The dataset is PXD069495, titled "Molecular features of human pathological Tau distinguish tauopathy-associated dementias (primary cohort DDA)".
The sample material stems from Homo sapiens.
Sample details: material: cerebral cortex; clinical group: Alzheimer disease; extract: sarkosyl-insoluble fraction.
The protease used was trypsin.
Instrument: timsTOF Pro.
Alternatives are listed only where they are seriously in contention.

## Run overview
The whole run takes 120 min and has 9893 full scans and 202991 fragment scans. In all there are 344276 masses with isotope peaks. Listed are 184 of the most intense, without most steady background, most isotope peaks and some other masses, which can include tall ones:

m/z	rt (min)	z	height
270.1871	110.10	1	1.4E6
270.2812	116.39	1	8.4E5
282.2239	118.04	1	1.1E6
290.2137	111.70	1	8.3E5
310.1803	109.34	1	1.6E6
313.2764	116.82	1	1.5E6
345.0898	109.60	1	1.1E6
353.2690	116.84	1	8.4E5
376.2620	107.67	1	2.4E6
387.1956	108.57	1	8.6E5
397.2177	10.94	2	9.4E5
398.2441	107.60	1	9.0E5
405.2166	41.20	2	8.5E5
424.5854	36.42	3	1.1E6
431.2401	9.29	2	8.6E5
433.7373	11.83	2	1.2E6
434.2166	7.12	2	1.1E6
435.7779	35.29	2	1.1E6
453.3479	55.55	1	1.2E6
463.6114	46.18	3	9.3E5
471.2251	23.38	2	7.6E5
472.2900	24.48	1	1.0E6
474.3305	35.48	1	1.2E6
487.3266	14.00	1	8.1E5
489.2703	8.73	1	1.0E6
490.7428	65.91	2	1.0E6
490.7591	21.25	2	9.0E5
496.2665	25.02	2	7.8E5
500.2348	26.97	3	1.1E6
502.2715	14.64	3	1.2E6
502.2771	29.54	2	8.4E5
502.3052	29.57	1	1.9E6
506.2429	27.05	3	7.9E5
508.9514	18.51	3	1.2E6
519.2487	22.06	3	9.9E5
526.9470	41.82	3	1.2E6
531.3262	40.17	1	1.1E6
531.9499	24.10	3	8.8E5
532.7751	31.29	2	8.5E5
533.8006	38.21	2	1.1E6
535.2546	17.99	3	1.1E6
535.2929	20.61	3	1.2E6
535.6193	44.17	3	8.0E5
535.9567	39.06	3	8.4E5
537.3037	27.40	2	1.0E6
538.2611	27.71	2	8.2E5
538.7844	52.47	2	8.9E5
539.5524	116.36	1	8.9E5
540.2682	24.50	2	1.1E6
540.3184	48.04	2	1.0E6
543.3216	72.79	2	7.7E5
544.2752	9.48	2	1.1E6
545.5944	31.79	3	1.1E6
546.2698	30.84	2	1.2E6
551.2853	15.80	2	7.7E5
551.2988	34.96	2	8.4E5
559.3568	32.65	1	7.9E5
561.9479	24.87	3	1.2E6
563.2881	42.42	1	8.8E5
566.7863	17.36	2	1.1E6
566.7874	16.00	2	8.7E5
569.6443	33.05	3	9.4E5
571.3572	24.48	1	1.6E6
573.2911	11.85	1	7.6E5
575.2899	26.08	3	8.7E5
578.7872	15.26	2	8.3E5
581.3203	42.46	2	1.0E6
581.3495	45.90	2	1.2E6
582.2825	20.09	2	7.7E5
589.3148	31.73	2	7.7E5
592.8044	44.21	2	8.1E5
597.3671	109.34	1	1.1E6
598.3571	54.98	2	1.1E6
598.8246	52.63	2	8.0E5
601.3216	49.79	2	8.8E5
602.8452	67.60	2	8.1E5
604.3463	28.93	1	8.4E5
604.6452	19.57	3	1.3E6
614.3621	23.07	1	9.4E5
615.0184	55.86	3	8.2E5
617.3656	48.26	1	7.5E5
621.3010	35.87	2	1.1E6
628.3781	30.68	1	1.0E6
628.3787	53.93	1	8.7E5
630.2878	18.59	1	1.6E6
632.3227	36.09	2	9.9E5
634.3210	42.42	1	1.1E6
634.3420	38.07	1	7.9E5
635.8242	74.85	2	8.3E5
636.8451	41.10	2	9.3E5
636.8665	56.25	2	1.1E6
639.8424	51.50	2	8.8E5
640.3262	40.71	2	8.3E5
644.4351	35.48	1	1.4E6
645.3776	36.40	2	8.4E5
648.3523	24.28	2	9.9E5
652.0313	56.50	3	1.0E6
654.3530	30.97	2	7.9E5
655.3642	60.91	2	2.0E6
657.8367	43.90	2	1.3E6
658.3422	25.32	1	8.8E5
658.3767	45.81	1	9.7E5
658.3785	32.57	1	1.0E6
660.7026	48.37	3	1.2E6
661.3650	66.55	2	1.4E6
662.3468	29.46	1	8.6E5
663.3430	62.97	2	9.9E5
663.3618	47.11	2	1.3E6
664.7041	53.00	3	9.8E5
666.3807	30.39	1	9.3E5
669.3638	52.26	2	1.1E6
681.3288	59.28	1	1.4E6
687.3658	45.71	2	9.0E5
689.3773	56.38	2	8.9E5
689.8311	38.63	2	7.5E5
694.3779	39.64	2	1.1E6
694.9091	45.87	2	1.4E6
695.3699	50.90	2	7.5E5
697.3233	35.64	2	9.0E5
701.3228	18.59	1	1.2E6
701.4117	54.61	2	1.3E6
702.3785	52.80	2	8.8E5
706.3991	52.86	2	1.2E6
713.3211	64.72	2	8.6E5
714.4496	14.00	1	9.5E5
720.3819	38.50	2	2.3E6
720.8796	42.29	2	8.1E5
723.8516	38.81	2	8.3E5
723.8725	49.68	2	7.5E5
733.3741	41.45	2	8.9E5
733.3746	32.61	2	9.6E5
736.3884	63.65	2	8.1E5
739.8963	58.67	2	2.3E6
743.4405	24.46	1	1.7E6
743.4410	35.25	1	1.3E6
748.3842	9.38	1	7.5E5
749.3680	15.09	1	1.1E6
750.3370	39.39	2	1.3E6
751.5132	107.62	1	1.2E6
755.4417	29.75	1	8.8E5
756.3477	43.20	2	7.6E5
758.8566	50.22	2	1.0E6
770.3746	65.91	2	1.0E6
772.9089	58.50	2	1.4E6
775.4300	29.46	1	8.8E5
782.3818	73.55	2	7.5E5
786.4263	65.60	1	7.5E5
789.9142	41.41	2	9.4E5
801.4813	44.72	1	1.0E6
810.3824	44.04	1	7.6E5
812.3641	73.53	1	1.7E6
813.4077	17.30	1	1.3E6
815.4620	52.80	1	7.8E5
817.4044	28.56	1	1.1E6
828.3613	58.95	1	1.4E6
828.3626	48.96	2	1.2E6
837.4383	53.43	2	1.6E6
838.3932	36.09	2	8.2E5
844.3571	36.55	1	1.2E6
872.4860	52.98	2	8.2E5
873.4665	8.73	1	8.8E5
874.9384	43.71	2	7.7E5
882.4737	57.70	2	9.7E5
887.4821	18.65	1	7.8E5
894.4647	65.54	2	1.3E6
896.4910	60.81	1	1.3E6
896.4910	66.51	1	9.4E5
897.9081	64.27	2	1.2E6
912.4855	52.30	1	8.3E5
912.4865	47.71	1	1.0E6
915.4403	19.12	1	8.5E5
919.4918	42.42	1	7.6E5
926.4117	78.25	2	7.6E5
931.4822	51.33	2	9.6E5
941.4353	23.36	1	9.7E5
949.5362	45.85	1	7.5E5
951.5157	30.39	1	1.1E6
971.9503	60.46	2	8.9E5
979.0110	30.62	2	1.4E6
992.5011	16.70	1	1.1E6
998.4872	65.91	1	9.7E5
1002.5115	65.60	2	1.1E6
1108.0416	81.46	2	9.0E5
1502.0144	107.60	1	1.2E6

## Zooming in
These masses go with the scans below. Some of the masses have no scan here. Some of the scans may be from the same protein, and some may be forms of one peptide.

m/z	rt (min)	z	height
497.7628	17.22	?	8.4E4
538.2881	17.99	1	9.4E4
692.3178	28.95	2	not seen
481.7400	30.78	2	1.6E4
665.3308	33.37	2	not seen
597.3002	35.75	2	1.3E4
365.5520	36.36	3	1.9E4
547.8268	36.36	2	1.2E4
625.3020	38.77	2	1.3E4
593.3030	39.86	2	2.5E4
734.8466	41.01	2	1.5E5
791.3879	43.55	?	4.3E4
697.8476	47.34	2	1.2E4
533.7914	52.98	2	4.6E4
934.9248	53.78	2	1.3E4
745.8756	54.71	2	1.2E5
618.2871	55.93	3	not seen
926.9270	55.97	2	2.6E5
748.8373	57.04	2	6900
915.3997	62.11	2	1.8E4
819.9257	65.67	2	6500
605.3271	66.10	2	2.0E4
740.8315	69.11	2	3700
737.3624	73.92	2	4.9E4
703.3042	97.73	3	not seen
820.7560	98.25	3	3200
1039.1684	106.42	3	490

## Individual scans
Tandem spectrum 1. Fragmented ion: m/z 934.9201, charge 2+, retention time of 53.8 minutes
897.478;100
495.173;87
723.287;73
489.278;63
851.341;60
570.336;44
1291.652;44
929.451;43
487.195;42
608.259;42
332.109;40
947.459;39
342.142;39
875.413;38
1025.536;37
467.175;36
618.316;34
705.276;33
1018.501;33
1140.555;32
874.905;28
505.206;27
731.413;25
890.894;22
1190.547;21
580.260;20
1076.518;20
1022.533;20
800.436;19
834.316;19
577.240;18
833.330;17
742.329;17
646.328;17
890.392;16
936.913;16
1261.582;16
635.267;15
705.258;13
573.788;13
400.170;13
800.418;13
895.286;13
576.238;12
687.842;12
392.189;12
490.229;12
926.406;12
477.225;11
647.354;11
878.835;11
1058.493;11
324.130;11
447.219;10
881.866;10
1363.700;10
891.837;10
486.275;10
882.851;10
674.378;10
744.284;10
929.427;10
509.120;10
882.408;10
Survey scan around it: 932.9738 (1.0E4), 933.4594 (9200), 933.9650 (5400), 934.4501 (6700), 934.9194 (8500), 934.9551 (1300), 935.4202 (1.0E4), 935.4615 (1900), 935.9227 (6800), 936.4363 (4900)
Shortlist:
1. TDDYLDQP(ox)C(pam)LETVNR (good)
Source protein: Rab GDP dissociation inhibitor alpha (GDI1, P31150)
What each peak is:
489.278	y4
618.316	y5
731.413	y6
1018.501	y8
573.788	y9²⁺
1261.582	y10
687.842	y11²⁺
332.109	b3
495.173	b4
608.259	b5
723.287	b6
851.341	b7
705.276	b6-H2O
833.330	b7-H2O
834.316	b7-NH3
467.175	a4
580.260	a5
926.406	precursor-NH3²⁺

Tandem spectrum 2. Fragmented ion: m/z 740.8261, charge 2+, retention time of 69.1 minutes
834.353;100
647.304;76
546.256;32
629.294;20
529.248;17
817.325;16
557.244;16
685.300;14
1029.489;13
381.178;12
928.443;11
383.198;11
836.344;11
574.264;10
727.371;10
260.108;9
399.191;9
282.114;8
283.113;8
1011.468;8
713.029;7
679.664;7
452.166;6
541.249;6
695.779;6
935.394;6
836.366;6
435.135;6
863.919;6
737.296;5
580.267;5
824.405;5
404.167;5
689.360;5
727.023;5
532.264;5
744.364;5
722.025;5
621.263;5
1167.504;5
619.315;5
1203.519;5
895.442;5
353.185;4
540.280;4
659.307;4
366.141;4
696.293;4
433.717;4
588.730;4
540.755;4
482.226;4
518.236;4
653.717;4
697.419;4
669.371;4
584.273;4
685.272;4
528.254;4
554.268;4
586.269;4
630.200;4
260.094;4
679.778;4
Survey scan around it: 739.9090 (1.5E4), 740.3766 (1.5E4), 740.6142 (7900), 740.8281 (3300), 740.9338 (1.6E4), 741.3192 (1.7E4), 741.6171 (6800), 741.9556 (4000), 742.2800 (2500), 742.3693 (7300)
Shortlist:
1. DPSVFTPPSTC(pam)QM (firm)
Source protein: Mammalian ependymin-related protein 1 (EPDR1, Q9UM22)
What each peak is:
452.166	y3
737.296	y6
834.353	y7
935.394	y8
399.191	b4
546.256	b5
647.304	b6
744.364	b7
928.443	b9
1029.489	b10
1203.519	b11
260.108	y2-H2O
435.135	y3-NH3
817.325	y7-NH3
282.114	b3-H2O
381.178	b4-H2O
528.254	b5-H2O
629.294	b6-H2O
1011.468	b10-H2O
557.244	PPSTC(pam) internal
685.300	PPSTC(pam)Q internal

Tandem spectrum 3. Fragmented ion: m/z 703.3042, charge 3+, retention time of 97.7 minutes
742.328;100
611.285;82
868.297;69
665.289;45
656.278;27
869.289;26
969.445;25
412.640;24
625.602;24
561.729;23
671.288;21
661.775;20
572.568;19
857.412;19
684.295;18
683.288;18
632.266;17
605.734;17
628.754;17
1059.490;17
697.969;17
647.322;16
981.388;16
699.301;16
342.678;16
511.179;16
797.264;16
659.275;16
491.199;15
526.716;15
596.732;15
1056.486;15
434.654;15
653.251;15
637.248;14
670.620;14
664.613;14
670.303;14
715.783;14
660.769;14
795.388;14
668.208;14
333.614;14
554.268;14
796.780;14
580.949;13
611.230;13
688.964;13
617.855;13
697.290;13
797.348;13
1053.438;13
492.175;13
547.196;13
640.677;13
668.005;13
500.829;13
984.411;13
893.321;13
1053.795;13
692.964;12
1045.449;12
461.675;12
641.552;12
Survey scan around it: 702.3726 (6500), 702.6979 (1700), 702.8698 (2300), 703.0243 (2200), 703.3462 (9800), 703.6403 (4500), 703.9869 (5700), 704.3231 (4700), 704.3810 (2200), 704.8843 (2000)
Shortlist:
1. VPSTETEALASNLMGMFEK, carrying an iron(III) ion in place of three protons (+52.911 Da) at an undetermined site (good)
Source protein: Rab GDP dissociation inhibitor alpha (GDI1, P31150)
What each peak is:
554.268	y4
611.285	y5
742.328	y6
969.445	y8
1056.486	y9
668.208	b6
797.264	b7
868.297	b8
981.388	b9
647.322	y12-H2O²⁺
697.290	precursor-H2O³⁺

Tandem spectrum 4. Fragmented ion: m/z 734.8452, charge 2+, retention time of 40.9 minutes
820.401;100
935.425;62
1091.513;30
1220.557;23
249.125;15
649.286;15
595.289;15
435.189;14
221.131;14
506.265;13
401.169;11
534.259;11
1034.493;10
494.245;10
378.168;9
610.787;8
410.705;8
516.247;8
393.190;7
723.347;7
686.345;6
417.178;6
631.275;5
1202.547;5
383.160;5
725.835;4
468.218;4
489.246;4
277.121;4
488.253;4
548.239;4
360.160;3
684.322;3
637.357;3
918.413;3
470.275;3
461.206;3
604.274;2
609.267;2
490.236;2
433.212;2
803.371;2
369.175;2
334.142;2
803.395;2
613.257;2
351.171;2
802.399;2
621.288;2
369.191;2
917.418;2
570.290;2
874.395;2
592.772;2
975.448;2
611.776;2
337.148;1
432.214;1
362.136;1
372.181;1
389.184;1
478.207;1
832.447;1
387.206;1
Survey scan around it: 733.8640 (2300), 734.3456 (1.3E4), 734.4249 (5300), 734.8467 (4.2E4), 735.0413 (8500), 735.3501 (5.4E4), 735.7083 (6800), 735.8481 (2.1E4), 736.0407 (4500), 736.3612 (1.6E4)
Shortlist:
1. TFEGVDPQTTSMR (firm)
Source protein: Rab GDP dissociation inhibitor alpha (GDI1, P31150)
What each peak is:
393.190	y3
494.245	y4
595.289	y5
723.347	y6
820.401	y7
410.705	y7²⁺
935.425	y8
468.218	y8²⁺
1034.493	y9
1091.513	y10
1220.557	y11
610.787	y11²⁺
684.322	y12²⁺
249.125	b2
378.168	b3
435.189	b4
534.259	b5
649.286	b6
874.395	b8
975.448	b9
802.399	y7-H2O
803.371	y7-NH3
917.418	y8-H2O
918.413	y8-NH3
1202.547	y11-H2O
360.160	b3-H2O
417.178	b4-H2O
516.247	b5-H2O
631.275	b6-H2O
221.131	a2
506.265	a5
621.288	a6
725.835	precursor-H2O²⁺
277.121	FE internal
334.142	FEG internal
401.169	EGVD internal
433.212	FEGV internal

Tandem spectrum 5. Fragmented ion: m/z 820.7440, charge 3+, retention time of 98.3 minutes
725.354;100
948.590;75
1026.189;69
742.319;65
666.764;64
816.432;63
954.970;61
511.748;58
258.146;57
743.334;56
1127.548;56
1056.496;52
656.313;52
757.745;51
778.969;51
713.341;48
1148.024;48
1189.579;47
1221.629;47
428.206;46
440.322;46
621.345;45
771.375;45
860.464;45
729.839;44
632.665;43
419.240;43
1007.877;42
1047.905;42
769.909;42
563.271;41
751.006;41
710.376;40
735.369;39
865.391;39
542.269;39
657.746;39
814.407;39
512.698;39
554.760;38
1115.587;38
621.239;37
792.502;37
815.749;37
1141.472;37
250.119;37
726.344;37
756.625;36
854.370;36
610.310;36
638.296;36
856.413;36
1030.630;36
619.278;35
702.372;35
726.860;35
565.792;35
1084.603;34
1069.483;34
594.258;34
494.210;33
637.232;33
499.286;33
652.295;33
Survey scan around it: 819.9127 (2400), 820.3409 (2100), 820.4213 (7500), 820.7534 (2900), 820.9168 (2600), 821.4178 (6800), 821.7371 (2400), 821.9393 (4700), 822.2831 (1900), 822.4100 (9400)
Shortlist:
1. IYKVPSTETEALASNLMGMFEK selected as M+1 (speculative)
Source protein: Rab GDP dissociation inhibitor alpha (GDI1, P31150), if the peptide is right
What each peak is:
742.319	y6
428.206	y7²⁺
1056.496	y9
656.313	y12²⁺
771.375	y14²⁺
610.310	b11²⁺
702.372	b13²⁺
258.146	y2-H2O
594.258	y5-NH3
565.792	b10-H2O²⁺
814.407	precursor-H2O³⁺

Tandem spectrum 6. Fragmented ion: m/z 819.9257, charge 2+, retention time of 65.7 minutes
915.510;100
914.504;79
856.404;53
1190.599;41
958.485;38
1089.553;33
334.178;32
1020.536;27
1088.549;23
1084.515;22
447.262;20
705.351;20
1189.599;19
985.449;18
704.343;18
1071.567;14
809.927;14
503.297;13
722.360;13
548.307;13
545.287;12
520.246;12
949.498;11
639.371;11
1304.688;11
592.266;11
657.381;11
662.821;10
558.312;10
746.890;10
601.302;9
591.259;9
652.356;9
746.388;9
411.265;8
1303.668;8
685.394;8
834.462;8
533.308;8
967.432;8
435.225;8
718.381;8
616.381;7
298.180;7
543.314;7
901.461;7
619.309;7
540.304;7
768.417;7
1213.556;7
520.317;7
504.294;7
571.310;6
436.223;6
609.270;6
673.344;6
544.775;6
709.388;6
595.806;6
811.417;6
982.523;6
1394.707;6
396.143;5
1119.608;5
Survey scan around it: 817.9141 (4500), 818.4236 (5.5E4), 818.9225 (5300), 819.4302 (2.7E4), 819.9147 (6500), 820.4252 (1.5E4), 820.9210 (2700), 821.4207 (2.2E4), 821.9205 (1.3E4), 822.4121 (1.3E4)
Shortlist:
1. FPTSSVADSTLGSLTR (good)
Source protein: Regulating synaptic membrane exocytosis protein 3 (RIMS3, Q9UJD0)
What each peak is:
533.308	y5
834.462	y8
949.498	y9
1020.536	y10
1119.608	y11
1394.707	y14
746.388	y15²⁺
520.246	b5
619.309	b6
1189.599	y12-NH3
601.302	b6-H2O
811.417	precursor-NH3²⁺
746.890	y15²⁺ iso1

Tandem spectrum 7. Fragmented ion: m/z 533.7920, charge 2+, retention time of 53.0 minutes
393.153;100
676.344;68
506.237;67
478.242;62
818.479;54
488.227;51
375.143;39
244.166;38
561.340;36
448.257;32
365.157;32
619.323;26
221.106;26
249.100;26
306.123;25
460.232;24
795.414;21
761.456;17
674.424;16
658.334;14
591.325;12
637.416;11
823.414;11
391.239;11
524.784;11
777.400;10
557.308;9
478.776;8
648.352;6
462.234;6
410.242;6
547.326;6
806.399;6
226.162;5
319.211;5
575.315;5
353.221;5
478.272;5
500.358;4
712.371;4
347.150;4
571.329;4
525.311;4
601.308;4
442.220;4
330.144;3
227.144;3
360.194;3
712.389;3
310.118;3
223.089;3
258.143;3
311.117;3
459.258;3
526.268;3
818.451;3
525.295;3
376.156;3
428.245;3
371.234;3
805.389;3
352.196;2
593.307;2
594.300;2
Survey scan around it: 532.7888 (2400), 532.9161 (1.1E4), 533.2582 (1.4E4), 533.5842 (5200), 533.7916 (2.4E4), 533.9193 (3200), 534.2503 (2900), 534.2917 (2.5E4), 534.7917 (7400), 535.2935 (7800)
Shortlist: unassigned

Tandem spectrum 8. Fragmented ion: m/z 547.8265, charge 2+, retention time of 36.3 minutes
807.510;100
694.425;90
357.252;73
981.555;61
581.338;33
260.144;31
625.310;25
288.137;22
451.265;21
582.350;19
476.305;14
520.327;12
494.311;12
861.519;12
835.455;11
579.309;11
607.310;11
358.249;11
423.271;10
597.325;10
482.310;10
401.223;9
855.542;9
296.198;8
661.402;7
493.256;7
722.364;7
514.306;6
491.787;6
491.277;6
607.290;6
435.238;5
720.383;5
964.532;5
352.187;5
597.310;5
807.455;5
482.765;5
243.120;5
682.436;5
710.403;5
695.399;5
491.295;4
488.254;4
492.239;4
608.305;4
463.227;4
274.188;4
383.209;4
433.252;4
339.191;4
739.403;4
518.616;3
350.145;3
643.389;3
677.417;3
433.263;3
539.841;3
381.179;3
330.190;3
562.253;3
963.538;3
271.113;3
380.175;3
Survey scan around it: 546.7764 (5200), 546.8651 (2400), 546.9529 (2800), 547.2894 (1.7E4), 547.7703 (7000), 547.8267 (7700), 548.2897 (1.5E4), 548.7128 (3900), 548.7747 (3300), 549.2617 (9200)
Shortlist:
1. IC(pam)ILSHPIK (firm)
Source protein: Rab GDP dissociation inhibitor alpha (GDI1, P31150) (or a close relative)
What each peak is:
357.252	y3
494.311	y4
581.338	y5
694.425	y6
807.510	y7
981.555	y8
491.277	y8²⁺
288.137	b2
401.223	b3
514.306	b4
835.455	b7
963.538	y8-H2O
964.532	y8-NH3
482.765	y8-NH3²⁺
383.209	b3-H2O
720.383	b6-H2O
260.144	a2
807.455	a7
435.238	LSHP internal
451.265	ILSH internal
488.254	C(pam)ILS internal

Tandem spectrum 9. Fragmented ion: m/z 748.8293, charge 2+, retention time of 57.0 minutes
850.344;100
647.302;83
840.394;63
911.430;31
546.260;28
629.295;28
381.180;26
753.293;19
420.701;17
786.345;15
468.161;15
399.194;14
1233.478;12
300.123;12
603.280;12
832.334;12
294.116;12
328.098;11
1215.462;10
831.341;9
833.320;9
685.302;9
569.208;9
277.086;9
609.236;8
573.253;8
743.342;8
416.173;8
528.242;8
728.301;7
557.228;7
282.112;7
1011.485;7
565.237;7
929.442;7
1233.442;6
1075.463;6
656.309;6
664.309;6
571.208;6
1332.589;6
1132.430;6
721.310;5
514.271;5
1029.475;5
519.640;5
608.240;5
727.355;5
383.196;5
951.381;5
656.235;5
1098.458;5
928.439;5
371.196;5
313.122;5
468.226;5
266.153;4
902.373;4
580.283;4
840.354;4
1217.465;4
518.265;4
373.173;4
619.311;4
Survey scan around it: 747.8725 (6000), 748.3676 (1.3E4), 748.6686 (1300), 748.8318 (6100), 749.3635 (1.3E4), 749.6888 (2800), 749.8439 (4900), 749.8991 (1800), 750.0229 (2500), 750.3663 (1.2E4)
Relative to scan 2, the neutral mass is about 16.01 Da heavier. The peaks in common include scan 2's b4, b5, b6, b9 and b10. Shifted by that mass: scan 2's y3 to 468.161, y6 to 753.293, y7 to 850.344, y8 to 951.381.
Shortlist:
1. DPSVFTPPSTC(pam)QM(ox) (firm)
Source protein: Mammalian ependymin-related protein 1 (EPDR1, Q9UM22)
What each peak is:
294.116	y2
468.161	y3
569.208	y4
656.235	y5
753.293	y6
850.344	y7
951.381	y8
1098.458	y9
300.123	b3
399.194	b4
546.260	b5
647.302	b6
928.439	b9
1029.475	b10
277.086	y2-NH3
786.345	y7-CH4SO
832.334	y7-H2O
833.320	y7-NH3
282.112	b3-H2O
381.180	b4-H2O
528.242	b5-H2O
629.295	b6-H2O
1011.485	b10-H2O
371.196	a4
518.265	a5
619.311	a6
383.196	TPPS internal
685.302	PPSTC(pam)Q internal

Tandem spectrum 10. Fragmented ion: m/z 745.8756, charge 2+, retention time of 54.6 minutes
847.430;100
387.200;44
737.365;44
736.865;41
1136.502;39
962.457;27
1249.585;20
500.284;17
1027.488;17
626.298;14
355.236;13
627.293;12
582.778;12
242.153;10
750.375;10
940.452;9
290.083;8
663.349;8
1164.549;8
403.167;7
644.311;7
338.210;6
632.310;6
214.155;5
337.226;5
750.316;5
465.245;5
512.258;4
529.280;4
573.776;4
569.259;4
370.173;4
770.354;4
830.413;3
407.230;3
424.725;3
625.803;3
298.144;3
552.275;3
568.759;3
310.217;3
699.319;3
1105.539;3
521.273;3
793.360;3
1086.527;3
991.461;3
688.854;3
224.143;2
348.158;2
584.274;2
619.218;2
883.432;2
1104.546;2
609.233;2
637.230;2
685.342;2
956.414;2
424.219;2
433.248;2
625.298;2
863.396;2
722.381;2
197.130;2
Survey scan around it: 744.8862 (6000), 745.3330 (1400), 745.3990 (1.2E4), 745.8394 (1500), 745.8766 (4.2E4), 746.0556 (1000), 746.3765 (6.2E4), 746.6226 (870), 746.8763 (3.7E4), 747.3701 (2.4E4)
Shortlist:
1. QLIC(pam)DPSYIPDR (firm)
Source protein: Rab GDP dissociation inhibitor alpha (GDI1, P31150)
What each peak is:
387.200	y3
500.284	y4
663.349	y5
750.375	y6
847.430	y7
424.219	y7²⁺
962.457	y8
1136.502	y9
568.759	y9²⁺
1249.585	y10
625.298	y10²⁺
242.153	b2
355.236	b3
529.280	b4
644.311	b5
991.461	b8
1104.546	b9
370.173	y3-NH3
830.413	y7-NH3
224.143	b2-H2O
337.226	b3-H2O
338.210	b3-NH3
512.258	b4-NH3
626.298	b5-H2O
627.293	b5-NH3
1086.527	b9-H2O
214.155	a2
736.865	precursor-H2O²⁺
737.365	precursor-NH3²⁺
290.083	C(pam)D internal
348.158	PSY internal
403.167	IC(pam)D internal
569.259	y9²⁺ iso1
Further peaks fit a co-eluting peptide: DIVHSGLAYTMER (2+), giving b4 465.245, y5 699.319, b7 722.381, y6 770.354, y7 883.432, y9 1027.488, y10 1164.549

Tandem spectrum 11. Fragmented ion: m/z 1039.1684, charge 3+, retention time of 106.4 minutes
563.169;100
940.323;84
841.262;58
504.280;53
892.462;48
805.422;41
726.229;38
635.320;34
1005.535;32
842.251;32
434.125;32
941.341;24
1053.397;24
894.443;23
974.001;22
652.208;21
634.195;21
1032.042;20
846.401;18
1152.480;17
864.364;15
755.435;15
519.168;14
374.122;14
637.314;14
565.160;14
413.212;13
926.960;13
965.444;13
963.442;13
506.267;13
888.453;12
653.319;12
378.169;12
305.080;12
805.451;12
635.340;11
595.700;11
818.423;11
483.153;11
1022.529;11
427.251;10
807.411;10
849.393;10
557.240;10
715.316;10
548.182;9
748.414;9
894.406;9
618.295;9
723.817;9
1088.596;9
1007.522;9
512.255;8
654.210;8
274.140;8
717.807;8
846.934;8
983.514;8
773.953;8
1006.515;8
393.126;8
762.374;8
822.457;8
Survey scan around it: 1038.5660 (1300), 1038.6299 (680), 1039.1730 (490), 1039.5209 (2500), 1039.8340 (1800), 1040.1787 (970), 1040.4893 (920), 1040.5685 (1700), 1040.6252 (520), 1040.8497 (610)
Shortlist:
1. (ac)-M(ox)DEEYDVIVLGTGLTEC(pam)ILSGIMSVNGK (firm)
Source protein: Rab GDP dissociation inhibitor alpha (GDI1, P31150)
What each peak is:
504.280	y5
635.320	y6
748.414	y7
805.422	y8
892.462	y9
1005.535	y10
818.423	y15²⁺
846.934	y16²⁺
1032.042	y20²⁺
1088.596	y21²⁺
305.080	b2
434.125	b3
563.169	b4
726.229	b5
841.262	b6
940.323	b7
1053.397	b8
1152.480	b9
618.295	y6-NH3
888.453	y17-H2O²⁺
974.001	y19-NH3²⁺
374.122	DEE internal
378.169	YDV internal

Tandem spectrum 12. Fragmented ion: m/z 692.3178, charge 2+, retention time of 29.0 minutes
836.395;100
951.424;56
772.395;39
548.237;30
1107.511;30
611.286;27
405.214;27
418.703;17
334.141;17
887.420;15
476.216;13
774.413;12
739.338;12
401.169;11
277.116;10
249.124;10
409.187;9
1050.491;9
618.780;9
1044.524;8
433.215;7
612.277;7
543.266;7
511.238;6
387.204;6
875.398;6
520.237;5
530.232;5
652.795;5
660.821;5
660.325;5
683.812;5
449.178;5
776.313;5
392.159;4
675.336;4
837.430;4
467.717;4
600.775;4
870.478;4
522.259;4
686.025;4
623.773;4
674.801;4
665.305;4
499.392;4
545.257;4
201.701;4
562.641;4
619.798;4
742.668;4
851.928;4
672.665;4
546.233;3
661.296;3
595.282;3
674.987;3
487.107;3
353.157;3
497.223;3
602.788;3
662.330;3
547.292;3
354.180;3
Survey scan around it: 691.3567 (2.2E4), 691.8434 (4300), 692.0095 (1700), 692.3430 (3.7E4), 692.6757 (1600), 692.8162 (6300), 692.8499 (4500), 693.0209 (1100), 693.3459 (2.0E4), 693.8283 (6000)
Shortlist:
1. FEGVDPQTTSM(ox)R (firm)
Source protein: Rab GDP dissociation inhibitor alpha (GDI1, P31150)
What each peak is:
409.187	y3
611.286	y5
739.338	y6
836.395	y7
418.703	y7²⁺
951.424	y8
476.216	y8²⁺
1050.491	y9
1107.511	y10
618.780	y11²⁺
277.116	b2
334.141	b3
433.215	b4
548.237	b5
392.159	y3-NH3
772.395	y7-CH4SO
887.420	y8-CH4SO
545.257	y10-H2O²⁺
530.232	b5-H2O
249.124	a2
405.214	a4
683.812	precursor-NH3²⁺
401.169	EGVD internal

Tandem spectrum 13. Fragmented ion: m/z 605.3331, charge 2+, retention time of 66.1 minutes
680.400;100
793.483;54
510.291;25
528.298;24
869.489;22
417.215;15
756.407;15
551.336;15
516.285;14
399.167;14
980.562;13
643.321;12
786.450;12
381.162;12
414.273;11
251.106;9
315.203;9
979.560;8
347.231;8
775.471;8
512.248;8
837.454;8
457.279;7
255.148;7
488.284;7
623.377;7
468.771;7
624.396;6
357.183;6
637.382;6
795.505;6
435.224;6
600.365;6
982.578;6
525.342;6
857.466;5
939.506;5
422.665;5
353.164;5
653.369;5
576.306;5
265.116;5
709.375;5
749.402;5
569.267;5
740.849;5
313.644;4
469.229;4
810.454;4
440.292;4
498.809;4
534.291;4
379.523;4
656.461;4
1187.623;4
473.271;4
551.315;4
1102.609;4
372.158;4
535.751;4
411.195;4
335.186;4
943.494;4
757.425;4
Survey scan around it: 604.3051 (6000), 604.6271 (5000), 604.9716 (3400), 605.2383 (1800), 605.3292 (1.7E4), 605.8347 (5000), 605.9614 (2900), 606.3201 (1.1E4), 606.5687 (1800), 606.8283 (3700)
Shortlist:
1. ETWIGIYTVK (firm)
Source protein: Mammalian ependymin-related protein 1 (EPDR1, Q9UM22)
What each peak is:
347.231	y3
510.291	y4
623.377	y5
680.400	y6
793.483	y7
979.560	y8
775.471	y7-H2O
399.167	b3-H2O
512.248	b4-H2O
569.267	b5-H2O
435.224	GIYT internal

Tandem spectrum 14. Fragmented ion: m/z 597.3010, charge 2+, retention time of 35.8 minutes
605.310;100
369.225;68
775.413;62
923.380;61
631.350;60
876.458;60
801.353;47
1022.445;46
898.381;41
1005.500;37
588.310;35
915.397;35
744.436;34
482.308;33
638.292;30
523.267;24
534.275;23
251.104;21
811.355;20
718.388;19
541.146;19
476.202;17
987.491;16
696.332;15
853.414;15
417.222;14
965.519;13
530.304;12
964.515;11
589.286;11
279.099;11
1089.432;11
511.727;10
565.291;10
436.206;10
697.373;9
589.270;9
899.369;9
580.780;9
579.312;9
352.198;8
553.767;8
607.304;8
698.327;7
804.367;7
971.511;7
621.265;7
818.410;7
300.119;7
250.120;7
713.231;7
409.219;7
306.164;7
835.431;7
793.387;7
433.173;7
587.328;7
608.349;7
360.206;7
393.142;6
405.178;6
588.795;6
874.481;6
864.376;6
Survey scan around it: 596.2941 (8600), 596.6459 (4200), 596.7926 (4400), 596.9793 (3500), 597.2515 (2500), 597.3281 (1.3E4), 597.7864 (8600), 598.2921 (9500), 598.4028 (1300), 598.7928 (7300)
Shortlist:
1. STETGIAVEMR (good)
Source protein: Regulating synaptic membrane exocytosis protein 3 (RIMS3, Q9UJD0) (or a close relative)
What each peak is:
306.164	y2
534.275	y4
605.310	y5
718.388	y6
775.413	y7
876.458	y8
1005.500	y9
476.202	b5
589.286	b6
987.491	y9-H2O
300.119	b3-H2O

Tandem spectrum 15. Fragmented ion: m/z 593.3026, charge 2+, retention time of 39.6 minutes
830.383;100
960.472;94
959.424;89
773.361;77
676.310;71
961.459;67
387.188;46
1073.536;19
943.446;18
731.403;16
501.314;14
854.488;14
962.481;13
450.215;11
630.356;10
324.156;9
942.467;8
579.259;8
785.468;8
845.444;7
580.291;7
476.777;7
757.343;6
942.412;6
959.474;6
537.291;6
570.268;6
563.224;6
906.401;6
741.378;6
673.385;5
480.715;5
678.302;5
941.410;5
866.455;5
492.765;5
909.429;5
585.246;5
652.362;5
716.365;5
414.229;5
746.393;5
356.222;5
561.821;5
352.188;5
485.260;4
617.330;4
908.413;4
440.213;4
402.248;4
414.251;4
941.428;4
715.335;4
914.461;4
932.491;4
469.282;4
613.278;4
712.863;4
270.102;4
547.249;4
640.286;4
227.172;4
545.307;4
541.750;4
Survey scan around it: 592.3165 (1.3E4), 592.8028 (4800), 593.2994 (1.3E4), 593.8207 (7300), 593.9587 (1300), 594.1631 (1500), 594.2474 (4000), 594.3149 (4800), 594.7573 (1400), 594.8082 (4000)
Shortlist:
1. LLEGPPESMGR (firm)
Source protein: Rab GDP dissociation inhibitor alpha (GDI1, P31150)
What each peak is:
450.215	y4
579.259	y5
676.310	y6
773.361	y7
387.188	y7²⁺
830.383	y8
959.424	y9
227.172	b2
356.222	b3
941.410	y9-H2O
942.412	y9-NH3
324.156	PPE internal

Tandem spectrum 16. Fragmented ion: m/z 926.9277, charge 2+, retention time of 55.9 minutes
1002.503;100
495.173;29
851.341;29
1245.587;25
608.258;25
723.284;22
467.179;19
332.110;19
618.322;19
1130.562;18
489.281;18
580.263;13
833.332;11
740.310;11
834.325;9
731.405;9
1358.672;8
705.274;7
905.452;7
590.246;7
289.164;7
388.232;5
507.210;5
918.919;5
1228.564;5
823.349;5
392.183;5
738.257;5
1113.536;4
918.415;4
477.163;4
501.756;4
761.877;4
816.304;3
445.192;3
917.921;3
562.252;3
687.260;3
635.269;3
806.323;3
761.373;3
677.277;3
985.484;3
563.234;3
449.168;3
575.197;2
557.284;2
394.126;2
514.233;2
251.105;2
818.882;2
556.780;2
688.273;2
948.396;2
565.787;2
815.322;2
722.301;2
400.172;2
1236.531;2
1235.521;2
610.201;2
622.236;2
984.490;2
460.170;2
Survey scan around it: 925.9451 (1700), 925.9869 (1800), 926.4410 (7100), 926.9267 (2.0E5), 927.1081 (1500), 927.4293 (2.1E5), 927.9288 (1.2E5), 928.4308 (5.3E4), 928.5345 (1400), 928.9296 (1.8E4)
Against scan 1, the neutral mass is about 15.98 Da lighter. The peaks in common include scan 1's b3, b4, b5, b6, b7, y4, y5 and y6. Moved by the same mass, divided by the ion's charge: scan 1's y8 to 1002.503, y9²⁺ to 565.787, y10 to 1245.587.
Shortlist:
1. TDDYLDQPC(pam)LETVNR (firm)
Source protein: Rab GDP dissociation inhibitor alpha (GDI1, P31150)
What each peak is:
289.164	y2
388.232	y3
489.281	y4
618.322	y5
731.405	y6
905.452	y7
1002.503	y8
501.756	y8²⁺
1130.562	y9
565.787	y9²⁺
1245.587	y10
1358.672	y11
761.373	y12²⁺
818.882	y13²⁺
332.110	b3
495.173	b4
608.258	b5
723.284	b6
851.341	b7
948.396	b8
1235.521	b10
984.490	y8-H2O
985.484	y8-NH3
1113.536	y9-NH3
556.780	y9-H2O²⁺
1228.564	y10-NH3
477.163	b4-H2O
590.246	b5-H2O
705.274	b6-H2O
833.332	b7-H2O
834.325	b7-NH3
467.179	a4
580.263	a5
823.349	a7
917.921	precursor-H2O²⁺
918.415	precursor-NH3²⁺
392.183	DYL internal
394.126	DDY internal
507.210	DDYL internal
514.233	PC(pam)LE internal
557.284	y9-H2O²⁺ iso1
761.877	y12²⁺ iso1
918.919	precursor-NH3²⁺ iso1
1236.531	b10 iso1

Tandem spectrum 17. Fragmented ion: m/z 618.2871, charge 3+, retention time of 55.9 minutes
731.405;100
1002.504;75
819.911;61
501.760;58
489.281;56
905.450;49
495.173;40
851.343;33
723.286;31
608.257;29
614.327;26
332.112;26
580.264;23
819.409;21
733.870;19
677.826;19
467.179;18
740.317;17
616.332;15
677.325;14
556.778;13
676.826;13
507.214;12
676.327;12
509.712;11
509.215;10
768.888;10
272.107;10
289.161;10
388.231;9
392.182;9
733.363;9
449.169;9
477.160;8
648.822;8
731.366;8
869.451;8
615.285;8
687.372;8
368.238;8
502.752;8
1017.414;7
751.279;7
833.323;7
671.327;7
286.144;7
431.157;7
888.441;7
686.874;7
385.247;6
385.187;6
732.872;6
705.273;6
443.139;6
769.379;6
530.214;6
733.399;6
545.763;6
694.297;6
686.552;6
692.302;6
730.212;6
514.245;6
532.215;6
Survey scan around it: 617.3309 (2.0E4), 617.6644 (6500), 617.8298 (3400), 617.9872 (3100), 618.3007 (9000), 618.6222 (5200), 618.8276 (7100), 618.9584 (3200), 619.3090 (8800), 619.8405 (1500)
The same neutral mass as scan 16, in a different charge state and at about the same time. The peaks in common include that scan's b7, y2, y3, y4, y6, y7, y8 and y8²⁺.
Shortlist:
1. TDDYLDQPC(pam)LETVNR (firm)
Source protein: Rab GDP dissociation inhibitor alpha (GDI1, P31150)
What each peak is:
289.161	y2
388.231	y3
489.281	y4
731.405	y6
905.450	y7
1002.504	y8
501.760	y8²⁺
332.112	b3
495.173	b4
608.257	b5
723.286	b6
851.343	b7
556.778	y9-H2O²⁺
671.327	y11-NH3²⁺
477.160	b4-H2O
705.273	b6-H2O
833.323	b7-H2O
467.179	a4
580.264	a5
272.107	PC(pam) internal
392.182	DYL internal
615.285	PC(pam)LET internal

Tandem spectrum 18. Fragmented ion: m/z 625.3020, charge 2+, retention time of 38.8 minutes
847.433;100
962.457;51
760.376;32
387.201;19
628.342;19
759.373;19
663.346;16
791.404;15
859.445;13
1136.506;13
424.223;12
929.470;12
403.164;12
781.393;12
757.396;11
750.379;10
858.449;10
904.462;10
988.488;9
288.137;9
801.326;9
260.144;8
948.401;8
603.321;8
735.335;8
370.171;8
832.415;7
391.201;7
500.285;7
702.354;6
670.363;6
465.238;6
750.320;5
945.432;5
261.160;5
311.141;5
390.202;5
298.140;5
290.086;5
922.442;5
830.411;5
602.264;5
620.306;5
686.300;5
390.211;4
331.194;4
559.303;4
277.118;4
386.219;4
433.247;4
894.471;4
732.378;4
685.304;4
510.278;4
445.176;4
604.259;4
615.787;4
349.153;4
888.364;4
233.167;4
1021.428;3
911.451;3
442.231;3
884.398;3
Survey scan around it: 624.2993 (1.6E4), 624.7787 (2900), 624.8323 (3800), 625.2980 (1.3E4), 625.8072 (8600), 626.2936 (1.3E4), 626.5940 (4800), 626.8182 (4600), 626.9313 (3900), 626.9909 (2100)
Relative to scan 10, this peptide measures about 241.15 Da lighter. The peaks in common include scan 10's y3, y4, y5, y6, y7, y7²⁺, y8 and y9. Moved by the same mass: scan 10's b4 to 288.137 (b2 here), b5 to 403.164 (b3 here), b8 to 750.320 (b6 here).
Shortlist:
1. IC(pam)DPSYIPDR (firm)
Source protein: Rab GDP dissociation inhibitor alpha (GDI1, P31150)
What each peak is:
387.201	y3
500.285	y4
663.346	y5
750.379	y6
847.433	y7
424.223	y7²⁺
962.457	y8
1136.506	y9
288.137	b2
403.164	b3
750.320	b6
370.171	y3-NH3
732.378	y6-H2O
830.411	y7-NH3
945.432	y8-NH3
260.144	a2

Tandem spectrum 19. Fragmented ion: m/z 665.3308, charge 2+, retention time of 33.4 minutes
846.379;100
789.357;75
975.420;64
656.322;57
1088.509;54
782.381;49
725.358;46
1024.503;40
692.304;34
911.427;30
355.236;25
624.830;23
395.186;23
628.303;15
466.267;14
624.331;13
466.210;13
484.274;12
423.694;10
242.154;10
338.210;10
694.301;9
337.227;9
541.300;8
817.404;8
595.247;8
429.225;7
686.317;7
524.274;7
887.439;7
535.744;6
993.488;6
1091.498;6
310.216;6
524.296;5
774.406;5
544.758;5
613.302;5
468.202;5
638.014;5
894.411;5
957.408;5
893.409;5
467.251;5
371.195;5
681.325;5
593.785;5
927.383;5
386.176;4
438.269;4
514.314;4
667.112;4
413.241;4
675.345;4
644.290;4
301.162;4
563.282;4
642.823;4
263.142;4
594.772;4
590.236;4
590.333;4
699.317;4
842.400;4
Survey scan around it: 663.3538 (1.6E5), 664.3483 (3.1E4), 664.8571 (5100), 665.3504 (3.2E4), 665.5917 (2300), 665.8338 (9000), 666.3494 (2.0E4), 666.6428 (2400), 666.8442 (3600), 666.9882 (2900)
Shortlist:
1. QLLEGPPESM(ox)GR (firm)
Source protein: Rab GDP dissociation inhibitor alpha (GDI1, P31150)
What each peak is:
466.210	y4
595.247	y5
692.304	y6
789.357	y7
395.186	y7²⁺
846.379	y8
423.694	y8²⁺
975.420	y9
1088.509	y10
544.758	y10²⁺
242.154	b2
355.236	b3
484.274	b4
541.300	b5
628.303	y6-CH4SO
725.358	y7-CH4SO
386.176	y7-H2O²⁺
782.381	y8-CH4SO
911.427	y9-CH4SO
957.408	y9-H2O
1024.503	y10-CH4SO
535.744	y10-H2O²⁺
337.227	b3-H2O
338.210	b3-NH3
466.267	b4-H2O
467.251	b4-NH3
524.274	b5-NH3
656.322	precursor-H2O²⁺
413.241	LLEG internal

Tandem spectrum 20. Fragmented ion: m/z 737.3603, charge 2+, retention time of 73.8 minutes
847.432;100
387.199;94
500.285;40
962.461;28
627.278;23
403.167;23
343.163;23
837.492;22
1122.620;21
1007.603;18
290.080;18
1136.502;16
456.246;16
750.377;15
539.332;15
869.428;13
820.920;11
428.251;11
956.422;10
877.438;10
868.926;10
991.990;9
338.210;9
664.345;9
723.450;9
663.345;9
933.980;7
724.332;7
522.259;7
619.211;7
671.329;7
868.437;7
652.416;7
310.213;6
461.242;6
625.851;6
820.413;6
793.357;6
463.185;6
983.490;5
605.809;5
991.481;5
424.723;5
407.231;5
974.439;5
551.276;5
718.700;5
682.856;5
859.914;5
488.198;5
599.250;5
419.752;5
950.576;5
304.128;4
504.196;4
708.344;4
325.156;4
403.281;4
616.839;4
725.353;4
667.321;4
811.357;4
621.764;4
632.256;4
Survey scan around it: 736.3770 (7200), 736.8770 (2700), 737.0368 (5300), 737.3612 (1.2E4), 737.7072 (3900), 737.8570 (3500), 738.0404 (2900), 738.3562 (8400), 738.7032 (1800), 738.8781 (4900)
Relative to scan 10, the neutral mass is about 17.03 Da lighter. Recurring here: scan 10's y3, y4, y5, y6, y7, y8 and y9. Shifted by that mass: scan 10's b3 to 338.210, b5 to 627.278, b8 to 974.439.
Shortlist:
1. (pyro)-QLIC(pam)DPSYIPDR (firm)
Source protein: Rab GDP dissociation inhibitor alpha (GDI1, P31150)
What each peak is:
387.199	y3
500.285	y4
663.345	y5
750.377	y6
847.432	y7
962.461	y8
1136.502	y9
338.210	b3
627.278	b5
724.332	b6
811.357	b7
974.439	b8
793.357	b7-H2O
956.422	b8-H2O
310.213	a3
290.080	C(pam)D internal
403.167	IC(pam)D internal
461.242	PSYI internal
463.185	DPSY internal

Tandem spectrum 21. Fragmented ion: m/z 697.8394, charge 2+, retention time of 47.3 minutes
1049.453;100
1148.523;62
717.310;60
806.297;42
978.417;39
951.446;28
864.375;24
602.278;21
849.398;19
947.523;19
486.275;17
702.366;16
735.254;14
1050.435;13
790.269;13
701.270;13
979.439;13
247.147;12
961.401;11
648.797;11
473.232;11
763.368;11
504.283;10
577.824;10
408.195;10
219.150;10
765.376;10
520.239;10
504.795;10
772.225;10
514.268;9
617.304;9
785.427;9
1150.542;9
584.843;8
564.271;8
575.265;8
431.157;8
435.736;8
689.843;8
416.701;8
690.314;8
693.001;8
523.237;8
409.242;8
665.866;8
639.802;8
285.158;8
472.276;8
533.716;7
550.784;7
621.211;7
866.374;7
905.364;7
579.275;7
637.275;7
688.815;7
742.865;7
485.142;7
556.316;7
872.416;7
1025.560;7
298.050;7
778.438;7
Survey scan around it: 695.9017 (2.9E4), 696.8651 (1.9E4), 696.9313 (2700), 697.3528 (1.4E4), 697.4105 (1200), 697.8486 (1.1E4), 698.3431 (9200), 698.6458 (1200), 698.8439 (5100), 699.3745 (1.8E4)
Shortlist:
1. VFVANFDENDPK (firm)
Source protein: Rab GDP dissociation inhibitor alpha (GDI1, P31150)
What each peak is:
473.232	y4
602.278	y5
717.310	y6
864.375	y7
978.417	y8
1049.453	y9
1148.523	y10
247.147	b2
514.268	b5-NH3
219.150	a2
285.158	VAN internal

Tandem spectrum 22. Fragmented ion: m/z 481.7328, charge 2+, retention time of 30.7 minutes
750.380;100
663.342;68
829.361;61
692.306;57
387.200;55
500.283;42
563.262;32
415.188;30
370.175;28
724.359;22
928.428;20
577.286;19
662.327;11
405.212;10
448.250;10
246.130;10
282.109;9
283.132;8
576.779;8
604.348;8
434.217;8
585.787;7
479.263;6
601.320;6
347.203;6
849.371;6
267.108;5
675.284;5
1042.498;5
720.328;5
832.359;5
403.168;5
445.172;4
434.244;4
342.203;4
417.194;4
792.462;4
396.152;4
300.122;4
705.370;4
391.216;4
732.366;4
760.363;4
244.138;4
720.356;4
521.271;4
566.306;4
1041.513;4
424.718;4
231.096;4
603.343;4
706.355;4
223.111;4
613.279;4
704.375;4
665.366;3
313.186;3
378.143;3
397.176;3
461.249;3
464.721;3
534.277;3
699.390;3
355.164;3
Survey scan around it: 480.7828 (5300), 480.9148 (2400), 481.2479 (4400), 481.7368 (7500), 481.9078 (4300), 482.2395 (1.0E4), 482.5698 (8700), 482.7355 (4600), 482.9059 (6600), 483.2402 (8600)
Relative to scan 18, this peptide measures about 287.14 Da lighter. Recurring here: scan 18's y3, y4, y5 and y6.
Shortlist:
1. DPSYIPDR (firm)
Source protein: Rab GDP dissociation inhibitor alpha (GDI1, P31150)
What each peak is:
387.200	y3
500.283	y4
663.342	y5
750.380	y6
300.122	b3
370.175	y3-NH3
732.366	y6-H2O
282.109	b3-H2O
445.172	b4-H2O

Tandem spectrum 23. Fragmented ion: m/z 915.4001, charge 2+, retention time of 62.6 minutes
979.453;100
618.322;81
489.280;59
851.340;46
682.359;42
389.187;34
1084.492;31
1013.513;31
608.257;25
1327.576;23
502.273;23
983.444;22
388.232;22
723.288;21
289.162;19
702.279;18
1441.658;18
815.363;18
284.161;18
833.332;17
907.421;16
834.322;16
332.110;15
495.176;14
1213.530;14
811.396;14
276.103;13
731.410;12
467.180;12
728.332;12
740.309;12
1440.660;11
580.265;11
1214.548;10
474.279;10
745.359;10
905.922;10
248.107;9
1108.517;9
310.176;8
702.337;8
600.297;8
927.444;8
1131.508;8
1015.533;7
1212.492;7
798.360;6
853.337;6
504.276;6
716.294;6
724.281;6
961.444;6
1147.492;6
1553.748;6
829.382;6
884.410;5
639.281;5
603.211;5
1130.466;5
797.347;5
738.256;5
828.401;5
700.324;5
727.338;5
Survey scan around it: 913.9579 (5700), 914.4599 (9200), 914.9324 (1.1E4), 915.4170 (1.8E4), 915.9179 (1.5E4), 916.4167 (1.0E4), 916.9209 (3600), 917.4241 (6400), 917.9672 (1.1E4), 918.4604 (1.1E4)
Relative to scan 17, the neutral mass is about 23.05 Da lighter. Shared peaks include scan 17's b4, b5, b6, b7, y2, y3, y4 and y6. Shifted by that mass: scan 17's y8 to 979.453.
Shortlist:
1. TDDYLDQPC(triox)LETVNR (good)
Source protein: Rab GDP dissociation inhibitor alpha (GDI1, P31150)
What each peak is:
289.162	y2
388.232	y3
489.280	y4
618.322	y5
731.410	y6
979.453	y8
332.110	b3
495.176	b4
608.257	b5
723.288	b6
851.340	b7
1212.492	b10
961.444	y8-H2O
798.360	y13-H2O²⁺
833.332	b7-H2O
834.322	b7-NH3
467.180	a4
580.265	a5

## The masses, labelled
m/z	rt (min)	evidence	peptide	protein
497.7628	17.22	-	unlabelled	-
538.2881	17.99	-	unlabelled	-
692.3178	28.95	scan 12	FEGVDPQTTSM(ox)R	GDI1
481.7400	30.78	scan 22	DPSYIPDR	GDI1
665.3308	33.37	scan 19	QLLEGPPESM(ox)GR	GDI1
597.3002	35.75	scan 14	STETGIAVEMR	RIMS3 (or a close relative)
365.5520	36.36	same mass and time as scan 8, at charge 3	IC(pam)ILSHPIK	GDI1 (or a close relative)
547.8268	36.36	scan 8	IC(pam)ILSHPIK	GDI1 (or a close relative)
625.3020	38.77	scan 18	IC(pam)DPSYIPDR	GDI1
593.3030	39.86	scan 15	LLEGPPESMGR	GDI1
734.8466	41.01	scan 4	TFEGVDPQTTSMR	GDI1
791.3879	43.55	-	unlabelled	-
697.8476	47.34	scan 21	VFVANFDENDPK	GDI1
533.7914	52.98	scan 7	unlabelled	-
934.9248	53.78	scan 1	TDDYLDQP(ox)C(pam)LETVNR	GDI1
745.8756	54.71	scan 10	QLIC(pam)DPSYIPDR	GDI1
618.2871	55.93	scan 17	TDDYLDQPC(pam)LETVNR	GDI1
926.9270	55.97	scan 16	TDDYLDQPC(pam)LETVNR	GDI1
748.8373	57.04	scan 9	DPSVFTPPSTC(pam)QM(ox)	EPDR1
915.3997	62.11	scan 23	TDDYLDQPC(triox)LETVNR	GDI1
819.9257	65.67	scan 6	FPTSSVADSTLGSLTR	RIMS3
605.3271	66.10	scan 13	ETWIGIYTVK	EPDR1
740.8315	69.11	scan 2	DPSVFTPPSTC(pam)QM	EPDR1
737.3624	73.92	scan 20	(pyro)-QLIC(pam)DPSYIPDR	GDI1
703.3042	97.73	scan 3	VPSTETEALASNLMGMFEK and an iron(III) ion in place of three protons (+52.911 Da), position not fixed by the fragments	GDI1
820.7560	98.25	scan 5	IYKVPSTETEALASNLMGMFEK selected as M+1 (only a guess)	GDI1, if the peptide is right
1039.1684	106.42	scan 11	(ac)-M(ox)DEEYDVIVLGTGLTEC(pam)ILSGIMSVNGK	GDI1

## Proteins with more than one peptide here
- Scans 1, 3, 4, 8, 10, 11, 12, 15, 16, 17, 18, 19, 20, 21, 22 and 23: 12 peptides of Rab GDP dissociation inhibitor alpha (GDI1, P31150). These scans cover residues 1-28, 57-68, 119-137, 145-169, 194-208, 279-290 and 301-309 of its 447 residues. 1 of the peptides could also come from a close relative. Scan 5 may belong here too.
- Scans 2, 9 and 13: 2 peptides of Mammalian ependymin-related protein 1 (EPDR1, Q9UM22). These scans cover residues 161-170 and 200-212 of its 224 residues.
- Scans 6 and 14: 2 peptides of Regulating synaptic membrane exocytosis protein 3 (RIMS3, Q9UJD0). These scans cover residues 86-96 and 277-292 of its 308 residues. 1 of the peptides could also come from a close relative.